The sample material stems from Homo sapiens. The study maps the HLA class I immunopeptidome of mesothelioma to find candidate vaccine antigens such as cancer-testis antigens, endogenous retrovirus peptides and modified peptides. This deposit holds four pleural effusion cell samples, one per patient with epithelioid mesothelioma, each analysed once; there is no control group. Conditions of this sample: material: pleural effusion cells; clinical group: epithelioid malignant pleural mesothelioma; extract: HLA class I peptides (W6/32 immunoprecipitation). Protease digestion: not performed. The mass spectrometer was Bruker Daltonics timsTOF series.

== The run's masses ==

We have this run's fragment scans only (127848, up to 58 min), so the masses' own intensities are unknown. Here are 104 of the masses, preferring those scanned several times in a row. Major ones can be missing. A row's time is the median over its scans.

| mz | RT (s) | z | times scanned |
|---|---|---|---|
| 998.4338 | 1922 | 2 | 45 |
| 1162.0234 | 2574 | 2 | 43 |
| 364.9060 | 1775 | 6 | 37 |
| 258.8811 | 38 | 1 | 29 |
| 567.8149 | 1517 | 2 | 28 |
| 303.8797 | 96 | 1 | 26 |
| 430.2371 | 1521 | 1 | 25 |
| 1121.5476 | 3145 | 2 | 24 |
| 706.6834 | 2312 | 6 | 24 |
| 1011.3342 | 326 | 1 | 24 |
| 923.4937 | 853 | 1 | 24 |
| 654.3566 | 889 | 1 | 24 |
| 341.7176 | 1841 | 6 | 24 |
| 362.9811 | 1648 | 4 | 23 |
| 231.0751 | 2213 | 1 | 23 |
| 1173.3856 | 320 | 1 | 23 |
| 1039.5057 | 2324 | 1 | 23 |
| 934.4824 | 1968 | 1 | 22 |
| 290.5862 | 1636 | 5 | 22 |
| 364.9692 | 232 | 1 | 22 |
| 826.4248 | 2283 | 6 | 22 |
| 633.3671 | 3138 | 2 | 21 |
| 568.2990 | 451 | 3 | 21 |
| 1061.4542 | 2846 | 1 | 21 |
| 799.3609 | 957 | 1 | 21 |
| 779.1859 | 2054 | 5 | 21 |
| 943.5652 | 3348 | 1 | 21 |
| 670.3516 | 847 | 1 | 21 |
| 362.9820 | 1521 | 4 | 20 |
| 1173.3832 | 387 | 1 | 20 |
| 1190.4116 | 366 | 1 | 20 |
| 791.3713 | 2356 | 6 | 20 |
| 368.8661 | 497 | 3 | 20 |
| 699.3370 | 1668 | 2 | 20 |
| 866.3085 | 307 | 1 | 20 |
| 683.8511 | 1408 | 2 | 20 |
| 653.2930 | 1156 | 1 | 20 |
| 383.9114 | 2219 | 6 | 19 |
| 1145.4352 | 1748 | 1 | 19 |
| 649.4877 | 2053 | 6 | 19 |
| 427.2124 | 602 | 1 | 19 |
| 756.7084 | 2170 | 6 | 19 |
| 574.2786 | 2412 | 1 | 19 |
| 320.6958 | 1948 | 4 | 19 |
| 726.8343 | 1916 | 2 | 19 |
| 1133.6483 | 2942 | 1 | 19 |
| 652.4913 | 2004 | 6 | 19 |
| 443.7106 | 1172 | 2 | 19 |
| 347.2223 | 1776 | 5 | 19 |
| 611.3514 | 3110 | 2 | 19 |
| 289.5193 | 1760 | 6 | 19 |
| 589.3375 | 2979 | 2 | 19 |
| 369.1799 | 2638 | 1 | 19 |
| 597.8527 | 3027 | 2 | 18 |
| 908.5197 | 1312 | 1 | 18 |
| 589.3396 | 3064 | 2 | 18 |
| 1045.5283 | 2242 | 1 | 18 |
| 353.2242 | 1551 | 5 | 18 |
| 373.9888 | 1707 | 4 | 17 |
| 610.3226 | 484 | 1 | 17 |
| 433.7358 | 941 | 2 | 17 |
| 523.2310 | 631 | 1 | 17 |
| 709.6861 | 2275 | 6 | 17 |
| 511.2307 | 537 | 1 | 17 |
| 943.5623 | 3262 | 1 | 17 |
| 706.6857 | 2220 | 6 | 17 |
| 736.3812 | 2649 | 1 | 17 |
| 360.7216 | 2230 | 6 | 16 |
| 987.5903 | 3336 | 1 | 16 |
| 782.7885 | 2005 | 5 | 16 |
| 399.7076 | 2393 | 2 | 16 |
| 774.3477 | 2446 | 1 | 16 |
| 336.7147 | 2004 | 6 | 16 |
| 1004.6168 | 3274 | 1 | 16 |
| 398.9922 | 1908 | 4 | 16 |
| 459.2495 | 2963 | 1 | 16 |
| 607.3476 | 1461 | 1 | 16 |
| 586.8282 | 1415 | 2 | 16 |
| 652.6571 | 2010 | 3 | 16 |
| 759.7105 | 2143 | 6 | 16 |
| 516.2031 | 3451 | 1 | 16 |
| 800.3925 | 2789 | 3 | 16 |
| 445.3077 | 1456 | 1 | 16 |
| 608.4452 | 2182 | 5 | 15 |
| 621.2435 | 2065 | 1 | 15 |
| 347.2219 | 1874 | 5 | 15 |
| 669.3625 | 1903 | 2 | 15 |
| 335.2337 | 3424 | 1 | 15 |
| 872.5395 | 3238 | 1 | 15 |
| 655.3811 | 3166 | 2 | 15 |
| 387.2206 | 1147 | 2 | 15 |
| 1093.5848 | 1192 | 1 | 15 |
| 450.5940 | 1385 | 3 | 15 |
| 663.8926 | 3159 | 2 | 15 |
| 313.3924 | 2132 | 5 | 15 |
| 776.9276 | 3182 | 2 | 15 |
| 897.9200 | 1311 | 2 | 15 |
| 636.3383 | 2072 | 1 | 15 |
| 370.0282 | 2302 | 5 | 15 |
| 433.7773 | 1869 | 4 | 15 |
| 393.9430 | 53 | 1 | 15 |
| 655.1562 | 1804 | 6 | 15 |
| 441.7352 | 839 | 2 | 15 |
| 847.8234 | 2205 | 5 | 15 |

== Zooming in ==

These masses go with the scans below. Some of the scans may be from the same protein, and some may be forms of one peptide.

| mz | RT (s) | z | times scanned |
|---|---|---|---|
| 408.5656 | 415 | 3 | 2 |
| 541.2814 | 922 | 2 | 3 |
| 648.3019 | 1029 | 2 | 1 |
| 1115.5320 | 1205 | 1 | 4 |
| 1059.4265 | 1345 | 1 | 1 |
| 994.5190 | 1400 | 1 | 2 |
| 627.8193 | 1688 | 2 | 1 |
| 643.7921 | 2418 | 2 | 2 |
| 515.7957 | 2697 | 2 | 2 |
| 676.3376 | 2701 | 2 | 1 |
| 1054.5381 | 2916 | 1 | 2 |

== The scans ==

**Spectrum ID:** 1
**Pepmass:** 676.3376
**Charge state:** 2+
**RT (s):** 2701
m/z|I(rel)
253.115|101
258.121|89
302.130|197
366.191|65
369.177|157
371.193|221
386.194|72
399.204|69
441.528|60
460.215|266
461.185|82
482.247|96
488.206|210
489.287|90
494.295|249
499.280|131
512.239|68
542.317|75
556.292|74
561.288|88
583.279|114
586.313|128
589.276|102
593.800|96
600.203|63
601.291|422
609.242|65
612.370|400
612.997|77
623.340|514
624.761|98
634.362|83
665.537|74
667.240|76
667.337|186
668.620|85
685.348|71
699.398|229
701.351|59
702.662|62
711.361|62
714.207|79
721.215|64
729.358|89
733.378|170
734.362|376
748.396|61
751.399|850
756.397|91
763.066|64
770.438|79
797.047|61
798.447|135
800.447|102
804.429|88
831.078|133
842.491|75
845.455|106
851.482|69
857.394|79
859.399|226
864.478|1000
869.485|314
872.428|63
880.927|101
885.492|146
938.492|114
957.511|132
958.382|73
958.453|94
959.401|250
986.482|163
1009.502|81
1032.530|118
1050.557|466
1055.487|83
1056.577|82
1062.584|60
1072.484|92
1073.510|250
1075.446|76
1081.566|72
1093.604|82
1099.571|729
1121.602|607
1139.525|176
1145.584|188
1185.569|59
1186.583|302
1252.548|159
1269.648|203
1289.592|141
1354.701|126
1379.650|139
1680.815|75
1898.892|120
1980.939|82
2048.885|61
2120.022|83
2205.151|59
What it could be:
1) TEAWLQEKLSF, probability 99%
Protein: Glia maturation factor gamma (GMFG, O60234)
Matched peaks:
mz,ion
864.478,y7
751.399,y6
1099.571,b9
1121.602,y9
623.340,y5
1050.557,y8
601.291,b5
734.362,y6-NH3
1186.583,b10
460.215,a4
494.295,y4
371.193,internal-LQE
488.206,b4
302.130,b3
667.337,precursor-H2O++
733.378,y6-H2O
986.482,b8
499.280,internal-LQEK
1032.530,y8-H2O
583.279,b5-H2O
253.115,y2
593.800,b10++
729.358,b6
258.121,internal-AW
561.288,y9++
1081.566,b9-H2O
386.194,internal-QEK
366.191,y3
711.361,b6-H2O
701.351,a6

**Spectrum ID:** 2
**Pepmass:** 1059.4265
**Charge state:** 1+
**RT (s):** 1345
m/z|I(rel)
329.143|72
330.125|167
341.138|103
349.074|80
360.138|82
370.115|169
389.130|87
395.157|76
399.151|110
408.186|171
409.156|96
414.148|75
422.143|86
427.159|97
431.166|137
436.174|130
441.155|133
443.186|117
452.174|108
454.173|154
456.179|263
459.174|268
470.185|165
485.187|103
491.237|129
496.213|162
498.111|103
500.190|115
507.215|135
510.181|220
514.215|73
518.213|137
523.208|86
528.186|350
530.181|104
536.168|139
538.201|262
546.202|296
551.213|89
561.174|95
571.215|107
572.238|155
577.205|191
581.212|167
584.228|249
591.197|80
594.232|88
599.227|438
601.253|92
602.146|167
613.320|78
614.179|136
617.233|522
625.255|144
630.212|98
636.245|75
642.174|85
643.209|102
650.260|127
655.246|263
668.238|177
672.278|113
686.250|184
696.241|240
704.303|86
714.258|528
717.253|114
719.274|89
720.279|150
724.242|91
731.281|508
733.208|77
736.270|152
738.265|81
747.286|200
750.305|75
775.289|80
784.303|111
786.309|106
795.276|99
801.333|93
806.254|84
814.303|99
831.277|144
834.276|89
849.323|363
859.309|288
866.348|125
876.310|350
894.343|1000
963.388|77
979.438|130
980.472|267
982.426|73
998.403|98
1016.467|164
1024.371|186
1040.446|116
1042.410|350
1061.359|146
What it could be:
1) EEEASANYF, probability 99%
Protein: Pre-mRNA-splicing factor RBM22 (RBM22, Q9NW64)
Matched peaks:
mz,ion
894.343,b8
714.258,b7-NH3
617.233,b6
731.281,b7
599.227,b6-H2O
876.310,b8-H2O
1042.410,precursor-NH3
528.186,b5-H2O
546.202,b5
459.174,b4
655.246,y6-NH3
584.228,y5-NH3
330.125,internal-EEA
496.213,y4-H2O
431.166,a4
441.155,b4-H2O
436.174,internal-SANY
866.348,a8
443.186,y3
672.278,y6
784.303,y7-NH3
801.333,y7
601.253,y5
360.138,a3
514.215,y4
329.143,y2

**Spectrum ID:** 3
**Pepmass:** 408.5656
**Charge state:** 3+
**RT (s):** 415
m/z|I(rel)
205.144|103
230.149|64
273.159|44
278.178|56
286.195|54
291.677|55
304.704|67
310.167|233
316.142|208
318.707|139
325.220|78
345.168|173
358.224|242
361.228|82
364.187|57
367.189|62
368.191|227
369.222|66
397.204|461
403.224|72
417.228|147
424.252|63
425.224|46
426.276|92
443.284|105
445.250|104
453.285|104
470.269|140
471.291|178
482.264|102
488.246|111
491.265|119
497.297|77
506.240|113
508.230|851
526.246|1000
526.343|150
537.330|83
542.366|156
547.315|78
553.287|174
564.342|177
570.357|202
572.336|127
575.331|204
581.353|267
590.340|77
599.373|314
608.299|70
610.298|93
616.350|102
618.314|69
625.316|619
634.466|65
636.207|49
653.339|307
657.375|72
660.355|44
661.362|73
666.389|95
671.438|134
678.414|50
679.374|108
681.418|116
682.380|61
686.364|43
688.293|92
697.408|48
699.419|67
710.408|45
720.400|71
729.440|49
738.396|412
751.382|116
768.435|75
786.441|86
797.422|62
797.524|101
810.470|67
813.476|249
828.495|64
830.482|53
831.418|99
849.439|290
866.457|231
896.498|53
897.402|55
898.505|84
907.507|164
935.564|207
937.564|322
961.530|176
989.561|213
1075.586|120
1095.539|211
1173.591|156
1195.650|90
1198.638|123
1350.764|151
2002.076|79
What it could be:
1) KTKQLVESKY, probability 99%
Protein: DNA polymerase delta catalytic subunit (POLD1, P28340)
Matched peaks:
mz,ion
526.246,y4
508.230,y4-H2O
625.316,y5
397.204,y3
738.396,y6
599.373,b5
849.439,y7-NH3
310.167,y2
866.457,y7
316.142,internal-VES
471.291,internal-TKQL
345.168,internal-ESK
681.418,b6-NH3
720.400,y6-H2O
608.299,y5-NH3
810.470,b7-NH3
230.149,b2
291.677,b5-NH3++
896.498,b8-H2O
425.224,y7-NH3++

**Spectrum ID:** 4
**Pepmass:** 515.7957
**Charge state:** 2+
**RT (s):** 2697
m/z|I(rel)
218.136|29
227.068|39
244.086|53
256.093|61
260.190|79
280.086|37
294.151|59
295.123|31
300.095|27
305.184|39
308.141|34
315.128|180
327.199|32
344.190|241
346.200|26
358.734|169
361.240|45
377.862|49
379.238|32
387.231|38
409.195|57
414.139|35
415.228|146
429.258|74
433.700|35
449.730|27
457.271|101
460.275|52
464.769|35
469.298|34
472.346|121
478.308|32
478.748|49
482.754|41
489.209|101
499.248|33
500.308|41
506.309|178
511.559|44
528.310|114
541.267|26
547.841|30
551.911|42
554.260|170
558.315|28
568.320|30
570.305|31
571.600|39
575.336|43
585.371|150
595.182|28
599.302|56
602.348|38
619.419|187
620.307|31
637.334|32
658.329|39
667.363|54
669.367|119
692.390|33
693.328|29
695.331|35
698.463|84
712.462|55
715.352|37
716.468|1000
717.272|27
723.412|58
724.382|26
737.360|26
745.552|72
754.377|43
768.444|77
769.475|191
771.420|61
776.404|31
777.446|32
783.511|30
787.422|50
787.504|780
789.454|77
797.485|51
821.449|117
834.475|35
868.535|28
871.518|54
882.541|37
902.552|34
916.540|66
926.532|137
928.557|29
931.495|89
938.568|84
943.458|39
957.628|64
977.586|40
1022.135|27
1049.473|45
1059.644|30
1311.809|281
What it could be:
1) NEAPFVLKL, probability 99%
Protein: Cadherin-3 (CDH3, P22223)
Matched peaks:
mz,ion
716.468,y6
787.504,y7
344.190,internal-PFV
619.419,y5
315.128,b3
358.734,y6++
585.371,internal-PFVLK
415.228,internal-APFV
472.346,y4
457.271,internal-PFVL
260.190,y2
916.540,y8
771.420,b7
244.086,b2
754.377,b7-NH3
227.068,b2-NH3
658.329,b6

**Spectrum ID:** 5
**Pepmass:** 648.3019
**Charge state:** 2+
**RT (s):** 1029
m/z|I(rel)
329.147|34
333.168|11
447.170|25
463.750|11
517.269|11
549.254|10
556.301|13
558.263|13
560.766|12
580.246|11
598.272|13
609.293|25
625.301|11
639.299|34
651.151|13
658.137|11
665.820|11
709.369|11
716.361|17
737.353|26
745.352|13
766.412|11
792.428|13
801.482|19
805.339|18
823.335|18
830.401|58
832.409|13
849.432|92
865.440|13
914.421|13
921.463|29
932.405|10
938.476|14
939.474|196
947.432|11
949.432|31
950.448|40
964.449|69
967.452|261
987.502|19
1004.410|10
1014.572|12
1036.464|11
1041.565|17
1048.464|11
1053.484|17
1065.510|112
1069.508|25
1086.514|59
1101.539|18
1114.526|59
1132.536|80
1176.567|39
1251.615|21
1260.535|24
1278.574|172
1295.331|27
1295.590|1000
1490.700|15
What it could be:
1) TETDLRNHFY, probability 99%
Protein: Pre-mRNA-splicing factor RBM22 (RBM22, Q9NW64)
Matched peaks:
mz,ion
1295.590,precursor
967.452,b8
1065.510,y8
849.432,y6
964.449,y7
1086.514,a9
1114.526,b9
830.401,b7
950.448,b8-NH3
329.147,y2
639.299,precursor-H2O++
949.432,b8-H2O
447.170,b4
716.361,b6
832.409,y6-NH3
1048.464,y8-NH3
947.432,y7-NH3
580.246,y4
549.254,b9-NH3++

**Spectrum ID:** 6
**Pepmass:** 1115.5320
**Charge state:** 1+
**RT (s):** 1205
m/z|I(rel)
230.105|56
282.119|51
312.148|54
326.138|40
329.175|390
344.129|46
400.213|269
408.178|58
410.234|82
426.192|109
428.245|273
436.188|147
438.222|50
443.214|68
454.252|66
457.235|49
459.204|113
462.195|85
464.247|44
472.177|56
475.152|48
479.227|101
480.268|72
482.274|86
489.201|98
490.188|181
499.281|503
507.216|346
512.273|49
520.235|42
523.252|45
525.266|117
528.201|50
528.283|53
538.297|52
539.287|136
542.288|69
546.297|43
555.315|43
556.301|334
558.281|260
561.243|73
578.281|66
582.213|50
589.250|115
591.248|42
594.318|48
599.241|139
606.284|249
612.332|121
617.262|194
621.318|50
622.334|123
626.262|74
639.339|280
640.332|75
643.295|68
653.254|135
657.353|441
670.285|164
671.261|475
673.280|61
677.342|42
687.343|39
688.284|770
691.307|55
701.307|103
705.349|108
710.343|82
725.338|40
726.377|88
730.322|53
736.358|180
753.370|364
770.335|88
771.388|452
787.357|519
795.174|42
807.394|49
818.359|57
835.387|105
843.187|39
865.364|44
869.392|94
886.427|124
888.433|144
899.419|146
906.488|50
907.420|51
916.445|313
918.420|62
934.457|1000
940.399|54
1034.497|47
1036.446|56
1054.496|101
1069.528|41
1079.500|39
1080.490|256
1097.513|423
What it could be:
1) TQVVAGTNYY, probability 99%
Protein: Cystatin-A (CSTA, P01040)
Matched peaks:
mz,ion
934.457,b9
688.284,y6
787.357,y7
499.281,b5
671.261,y6-NH3
771.388,b8
657.353,b7
1097.513,precursor-H2O
329.175,b3
753.370,b8-H2O
556.301,b6
916.445,b9-H2O
639.339,b7-H2O
428.245,b4
617.262,y5
670.285,y6-H2O
599.241,y5-H2O
539.287,b6-NH3
886.427,y8
869.392,y8-NH3
770.335,y7-NH3
482.274,b5-NH3
640.332,b7-NH3
230.105,b2
538.297,b6-H2O

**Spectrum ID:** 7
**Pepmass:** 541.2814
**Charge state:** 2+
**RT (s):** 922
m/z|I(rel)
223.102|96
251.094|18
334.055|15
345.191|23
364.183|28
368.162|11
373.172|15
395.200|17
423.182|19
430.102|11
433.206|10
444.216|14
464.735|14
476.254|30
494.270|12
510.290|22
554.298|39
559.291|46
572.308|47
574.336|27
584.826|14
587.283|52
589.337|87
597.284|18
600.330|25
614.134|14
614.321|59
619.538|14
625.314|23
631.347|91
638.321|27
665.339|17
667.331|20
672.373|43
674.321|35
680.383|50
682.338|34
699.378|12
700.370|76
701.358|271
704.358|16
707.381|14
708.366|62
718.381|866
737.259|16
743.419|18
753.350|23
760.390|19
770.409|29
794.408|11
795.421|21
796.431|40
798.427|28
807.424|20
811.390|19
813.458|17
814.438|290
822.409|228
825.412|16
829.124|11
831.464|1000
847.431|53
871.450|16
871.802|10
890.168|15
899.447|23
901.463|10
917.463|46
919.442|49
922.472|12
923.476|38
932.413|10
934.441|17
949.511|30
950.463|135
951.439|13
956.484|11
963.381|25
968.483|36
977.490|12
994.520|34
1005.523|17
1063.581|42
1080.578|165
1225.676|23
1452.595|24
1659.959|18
What it could be:
1) SYISRTNQL, probability 99%
Protein: Protein ELYS (AHCTF1, Q8WYP5)
Matched peaks:
mz,ion
831.464,y7
718.381,y6
814.438,y7-NH3
701.358,y6-NH3
822.409,b7
950.463,b8
223.102,a2
631.347,y5
700.370,y6-H2O
708.366,b6
614.321,y5-NH3
994.520,y8
364.183,b3
345.191,internal-SRT
251.094,b2
813.458,y7-H2O
977.490,y8-NH3
922.472,a8
794.408,a7
433.206,b4-H2O

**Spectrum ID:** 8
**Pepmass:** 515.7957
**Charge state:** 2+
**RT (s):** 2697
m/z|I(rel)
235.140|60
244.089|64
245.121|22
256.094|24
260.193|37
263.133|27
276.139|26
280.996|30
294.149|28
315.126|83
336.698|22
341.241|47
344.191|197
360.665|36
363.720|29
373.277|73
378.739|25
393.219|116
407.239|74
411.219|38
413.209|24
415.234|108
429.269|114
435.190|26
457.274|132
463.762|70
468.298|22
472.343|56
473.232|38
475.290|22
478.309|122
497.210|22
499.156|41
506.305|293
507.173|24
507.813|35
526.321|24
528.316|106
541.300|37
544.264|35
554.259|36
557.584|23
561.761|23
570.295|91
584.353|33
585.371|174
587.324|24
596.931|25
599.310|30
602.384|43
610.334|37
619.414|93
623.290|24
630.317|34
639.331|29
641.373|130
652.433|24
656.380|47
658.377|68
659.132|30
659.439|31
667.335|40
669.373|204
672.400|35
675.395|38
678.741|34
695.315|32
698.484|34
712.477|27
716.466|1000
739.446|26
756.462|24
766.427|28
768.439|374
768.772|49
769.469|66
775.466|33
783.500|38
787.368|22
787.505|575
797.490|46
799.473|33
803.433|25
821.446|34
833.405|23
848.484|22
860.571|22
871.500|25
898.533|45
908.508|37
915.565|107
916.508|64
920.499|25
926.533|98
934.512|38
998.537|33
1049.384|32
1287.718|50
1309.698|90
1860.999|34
Same precursor as scan 4 and at about the same time. Shared peaks include that scan's b2, b3, y2, y4, y5, y6 and y7.
What it could be:
1) NEAPFVLKL, probability 99%
Protein: Cadherin-3 (CDH3, P22223)
Matched peaks:
mz,ion
716.466,y6
787.505,y7
344.191,internal-PFV
585.371,internal-PFVLK
457.274,internal-PFVL
415.234,internal-APFV
619.414,y5
315.126,b3
373.277,y3
244.089,b2
472.343,y4
898.533,y8-H2O
602.384,y5-NH3
260.193,y2

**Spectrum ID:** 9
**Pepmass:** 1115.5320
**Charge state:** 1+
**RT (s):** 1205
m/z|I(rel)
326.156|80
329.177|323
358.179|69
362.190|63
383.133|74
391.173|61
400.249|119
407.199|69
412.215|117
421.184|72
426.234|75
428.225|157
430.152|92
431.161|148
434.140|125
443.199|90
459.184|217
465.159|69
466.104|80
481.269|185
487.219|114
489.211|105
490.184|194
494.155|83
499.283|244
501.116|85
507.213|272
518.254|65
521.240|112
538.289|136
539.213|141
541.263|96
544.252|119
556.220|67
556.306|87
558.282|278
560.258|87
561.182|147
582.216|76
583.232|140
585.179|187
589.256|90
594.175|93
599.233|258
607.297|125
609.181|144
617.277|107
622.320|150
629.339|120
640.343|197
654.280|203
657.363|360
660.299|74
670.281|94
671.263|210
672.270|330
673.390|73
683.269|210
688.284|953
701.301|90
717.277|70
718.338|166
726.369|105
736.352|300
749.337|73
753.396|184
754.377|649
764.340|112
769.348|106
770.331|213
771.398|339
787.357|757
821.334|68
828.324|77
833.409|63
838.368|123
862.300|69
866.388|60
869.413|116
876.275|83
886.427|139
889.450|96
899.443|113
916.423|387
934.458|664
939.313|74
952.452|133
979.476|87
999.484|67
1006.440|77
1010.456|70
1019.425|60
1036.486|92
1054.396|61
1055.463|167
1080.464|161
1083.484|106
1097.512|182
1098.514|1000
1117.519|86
Same precursor as scan 6 and at about the same time. Recurring here: scan 6's b5, b6, b7, b8, b9, y6, y7 and y8.
What it could be:
1) TQVVAGTNYY, probability 99%
Protein: Cystatin-A (CSTA, P01040)
Matched peaks:
mz,ion
1098.514,precursor-NH3
688.284,y6
787.357,y7
934.458,b9
754.377,b8-NH3
657.363,b7
771.398,b8
329.177,b3
599.233,y5-H2O
499.283,b5
459.184,y3
770.331,y7-NH3
671.263,y6-NH3
481.269,b5-H2O
753.396,b8-H2O
1097.512,precursor-H2O
886.427,y8
538.289,b6-H2O
869.413,y8-NH3
769.348,y7-H2O
670.281,y6-H2O
556.306,b6

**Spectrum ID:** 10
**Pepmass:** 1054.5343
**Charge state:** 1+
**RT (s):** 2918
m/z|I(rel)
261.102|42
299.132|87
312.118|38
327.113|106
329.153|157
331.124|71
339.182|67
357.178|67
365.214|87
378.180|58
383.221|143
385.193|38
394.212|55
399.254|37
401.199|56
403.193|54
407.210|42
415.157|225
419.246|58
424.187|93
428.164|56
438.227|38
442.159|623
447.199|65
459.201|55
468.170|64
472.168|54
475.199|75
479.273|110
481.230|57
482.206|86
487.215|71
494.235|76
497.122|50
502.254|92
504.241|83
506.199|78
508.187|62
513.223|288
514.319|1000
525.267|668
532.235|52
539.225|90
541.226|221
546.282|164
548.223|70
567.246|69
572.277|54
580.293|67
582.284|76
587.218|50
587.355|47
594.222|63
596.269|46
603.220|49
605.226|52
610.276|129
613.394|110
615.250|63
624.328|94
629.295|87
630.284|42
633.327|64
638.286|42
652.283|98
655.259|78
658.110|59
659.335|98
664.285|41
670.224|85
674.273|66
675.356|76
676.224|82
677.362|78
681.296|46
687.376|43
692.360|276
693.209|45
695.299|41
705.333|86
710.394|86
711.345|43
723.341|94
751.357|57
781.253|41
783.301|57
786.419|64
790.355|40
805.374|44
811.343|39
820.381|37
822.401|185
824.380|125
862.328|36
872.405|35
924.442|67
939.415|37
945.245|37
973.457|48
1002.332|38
What it could be:
1) YYDVPIATL, probability 99%
Protein: DNA polymerase delta catalytic subunit (POLD1, P28340)
Matched peaks:
mz,ion
514.319,y5
442.159,b3
541.226,b4
822.401,b7
383.221,internal-PIAT
610.276,a5
613.394,y6
299.132,a2
710.394,y7-H2O
751.357,b6
638.286,b5
399.254,y4-H2O

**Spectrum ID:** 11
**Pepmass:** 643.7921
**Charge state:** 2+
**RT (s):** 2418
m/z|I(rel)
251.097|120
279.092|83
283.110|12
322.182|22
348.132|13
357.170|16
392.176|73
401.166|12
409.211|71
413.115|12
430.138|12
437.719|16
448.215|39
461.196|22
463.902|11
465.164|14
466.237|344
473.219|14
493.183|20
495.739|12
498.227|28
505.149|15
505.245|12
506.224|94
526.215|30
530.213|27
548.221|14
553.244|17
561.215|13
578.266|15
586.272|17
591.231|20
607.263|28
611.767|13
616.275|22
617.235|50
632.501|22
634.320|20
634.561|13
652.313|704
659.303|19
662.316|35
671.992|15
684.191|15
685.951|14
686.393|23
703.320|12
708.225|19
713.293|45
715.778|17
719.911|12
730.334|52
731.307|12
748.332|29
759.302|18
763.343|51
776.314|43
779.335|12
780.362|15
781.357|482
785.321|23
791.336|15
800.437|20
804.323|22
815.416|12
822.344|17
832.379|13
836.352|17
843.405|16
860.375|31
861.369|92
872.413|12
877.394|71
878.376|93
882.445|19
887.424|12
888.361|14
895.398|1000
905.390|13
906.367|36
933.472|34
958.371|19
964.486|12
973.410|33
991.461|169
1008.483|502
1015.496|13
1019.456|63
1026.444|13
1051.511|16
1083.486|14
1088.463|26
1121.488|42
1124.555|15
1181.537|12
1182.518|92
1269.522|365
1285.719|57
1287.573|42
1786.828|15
What it could be:
1) DYLNEWGSRF, probability 99%
Protein: Cadherin-3 (CDH3, P22223)
Matched peaks:
mz,ion
895.398,y7
652.313,y5
1008.483,y8
781.357,y6
466.237,y4
991.461,y8-NH3
251.097,a2
506.224,b4
878.376,b7
279.092,b2
392.176,b3
409.211,y3
877.394,y7-H2O
763.343,y6-H2O
617.235,b5-H2O
1121.488,b9
448.215,y7++
804.323,b6-NH3
322.182,y2
634.320,y5-H2O
586.272,y9++
357.170,internal-LNE
495.739,y8-H2O++

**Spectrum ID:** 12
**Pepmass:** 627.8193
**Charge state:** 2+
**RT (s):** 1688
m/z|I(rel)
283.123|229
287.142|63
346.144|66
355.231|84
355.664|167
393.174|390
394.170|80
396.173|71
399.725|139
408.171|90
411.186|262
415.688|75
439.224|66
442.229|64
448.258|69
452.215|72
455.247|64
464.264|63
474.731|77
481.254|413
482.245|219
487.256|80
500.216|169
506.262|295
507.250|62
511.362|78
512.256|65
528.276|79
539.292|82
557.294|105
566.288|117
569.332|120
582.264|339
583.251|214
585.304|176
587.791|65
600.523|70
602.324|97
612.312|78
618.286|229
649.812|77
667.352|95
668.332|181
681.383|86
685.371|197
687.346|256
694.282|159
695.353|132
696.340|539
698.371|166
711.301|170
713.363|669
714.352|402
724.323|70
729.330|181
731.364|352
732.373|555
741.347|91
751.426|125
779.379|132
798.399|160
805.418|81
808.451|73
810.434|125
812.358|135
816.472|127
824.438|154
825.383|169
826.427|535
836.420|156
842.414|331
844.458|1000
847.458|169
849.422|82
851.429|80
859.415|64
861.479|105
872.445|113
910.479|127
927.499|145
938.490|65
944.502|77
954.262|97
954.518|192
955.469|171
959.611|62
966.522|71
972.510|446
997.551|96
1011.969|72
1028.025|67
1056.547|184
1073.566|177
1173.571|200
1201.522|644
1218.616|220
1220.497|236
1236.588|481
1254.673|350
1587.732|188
What it could be:
1) QEKMTILQTY, probability 99%
Protein: V-type proton ATPase subunit G 1 (ATP6V1G1, O75348)
Matched peaks:
mz,ion
844.458,b7
713.363,b6-H2O
826.427,b7-H2O
972.510,b8
714.352,b6-NH3
393.174,y3-H2O
731.364,b6
506.262,y4-H2O
411.186,y3
283.123,y2
618.286,b5
954.518,b8-H2O
1056.547,b9-NH3
1073.566,b9
955.469,b8-NH3
500.216,b4-NH3
997.551,y8
355.231,internal-ILQ
394.170,y3-NH3
851.429,y7-H2O
528.276,b9-H2O++
507.250,y4-NH3

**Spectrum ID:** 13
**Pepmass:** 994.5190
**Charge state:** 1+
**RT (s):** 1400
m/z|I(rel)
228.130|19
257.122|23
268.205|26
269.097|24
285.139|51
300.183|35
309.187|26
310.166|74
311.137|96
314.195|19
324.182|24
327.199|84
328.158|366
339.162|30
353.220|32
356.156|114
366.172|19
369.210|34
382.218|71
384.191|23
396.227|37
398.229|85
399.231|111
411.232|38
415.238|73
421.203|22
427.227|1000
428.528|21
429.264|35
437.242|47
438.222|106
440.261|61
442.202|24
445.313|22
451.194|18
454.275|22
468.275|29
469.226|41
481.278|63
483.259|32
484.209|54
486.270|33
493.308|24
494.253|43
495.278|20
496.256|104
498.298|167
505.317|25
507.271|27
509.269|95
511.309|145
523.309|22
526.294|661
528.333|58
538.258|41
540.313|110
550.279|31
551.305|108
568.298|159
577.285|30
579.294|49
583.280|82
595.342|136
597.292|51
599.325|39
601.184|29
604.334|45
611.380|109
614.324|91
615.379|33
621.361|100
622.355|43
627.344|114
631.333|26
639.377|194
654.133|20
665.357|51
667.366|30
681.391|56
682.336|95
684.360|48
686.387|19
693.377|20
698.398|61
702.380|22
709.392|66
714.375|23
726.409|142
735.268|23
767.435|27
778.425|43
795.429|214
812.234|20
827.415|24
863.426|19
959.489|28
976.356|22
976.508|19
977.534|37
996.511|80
What it could be:
1) AQQVVLSSY, probability 99%
Protein: Methylosome protein WDR77 (WDR77, Q9BQA1)
Matched peaks:
mz,ion
427.227,b4
526.294,b5
328.158,b3
795.429,y7
639.377,b6
498.298,a5
568.298,y5
726.409,b7
399.231,a4
611.380,a6
621.361,b6-H2O
509.269,b5-NH3
327.199,internal-QVV
709.392,b7-NH3
622.355,b6-NH3
469.226,y4
550.279,y5-H2O
667.366,y6
257.122,internal-QQ
976.508,precursor-H2O
228.130,internal-QV

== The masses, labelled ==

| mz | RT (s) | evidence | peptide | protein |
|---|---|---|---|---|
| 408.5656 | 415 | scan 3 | KTKQLVESKY | POLD1 |
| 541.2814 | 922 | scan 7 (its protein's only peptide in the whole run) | SYISRTNQL | AHCTF1 (rests on one peptide) |
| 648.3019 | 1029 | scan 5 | TETDLRNHFY | RBM22 |
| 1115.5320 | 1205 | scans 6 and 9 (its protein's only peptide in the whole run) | TQVVAGTNYY | CSTA (rests on one peptide) |
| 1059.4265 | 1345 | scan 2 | EEEASANYF | RBM22 |
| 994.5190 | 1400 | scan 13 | AQQVVLSSY | WDR77 |
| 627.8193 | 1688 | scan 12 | QEKMTILQTY | ATP6V1G1 |
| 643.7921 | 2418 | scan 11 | DYLNEWGSRF | CDH3 |
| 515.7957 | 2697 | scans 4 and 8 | NEAPFVLKL | CDH3 |
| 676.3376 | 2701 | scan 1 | TEAWLQEKLSF | GMFG |
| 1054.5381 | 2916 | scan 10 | YYDVPIATL | POLD1 |

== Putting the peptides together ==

- Scans 2 and 5: 2 peptides of Pre-mRNA-splicing factor RBM22 (RBM22, Q9NW64). These scans cover residues 244-253 and 342-350 of its 420 residues.
- Scans 3 and 10: 2 peptides of DNA polymerase delta catalytic subunit (POLD1, P28340). These scans cover residues 593-601 and 730-739 of its 1107 residues.
- Scans 4, 8 and 11: 2 peptides of Cadherin-3 (CDH3, P22223). These scans cover residues 412-420 and 807-816 of its 829 residues.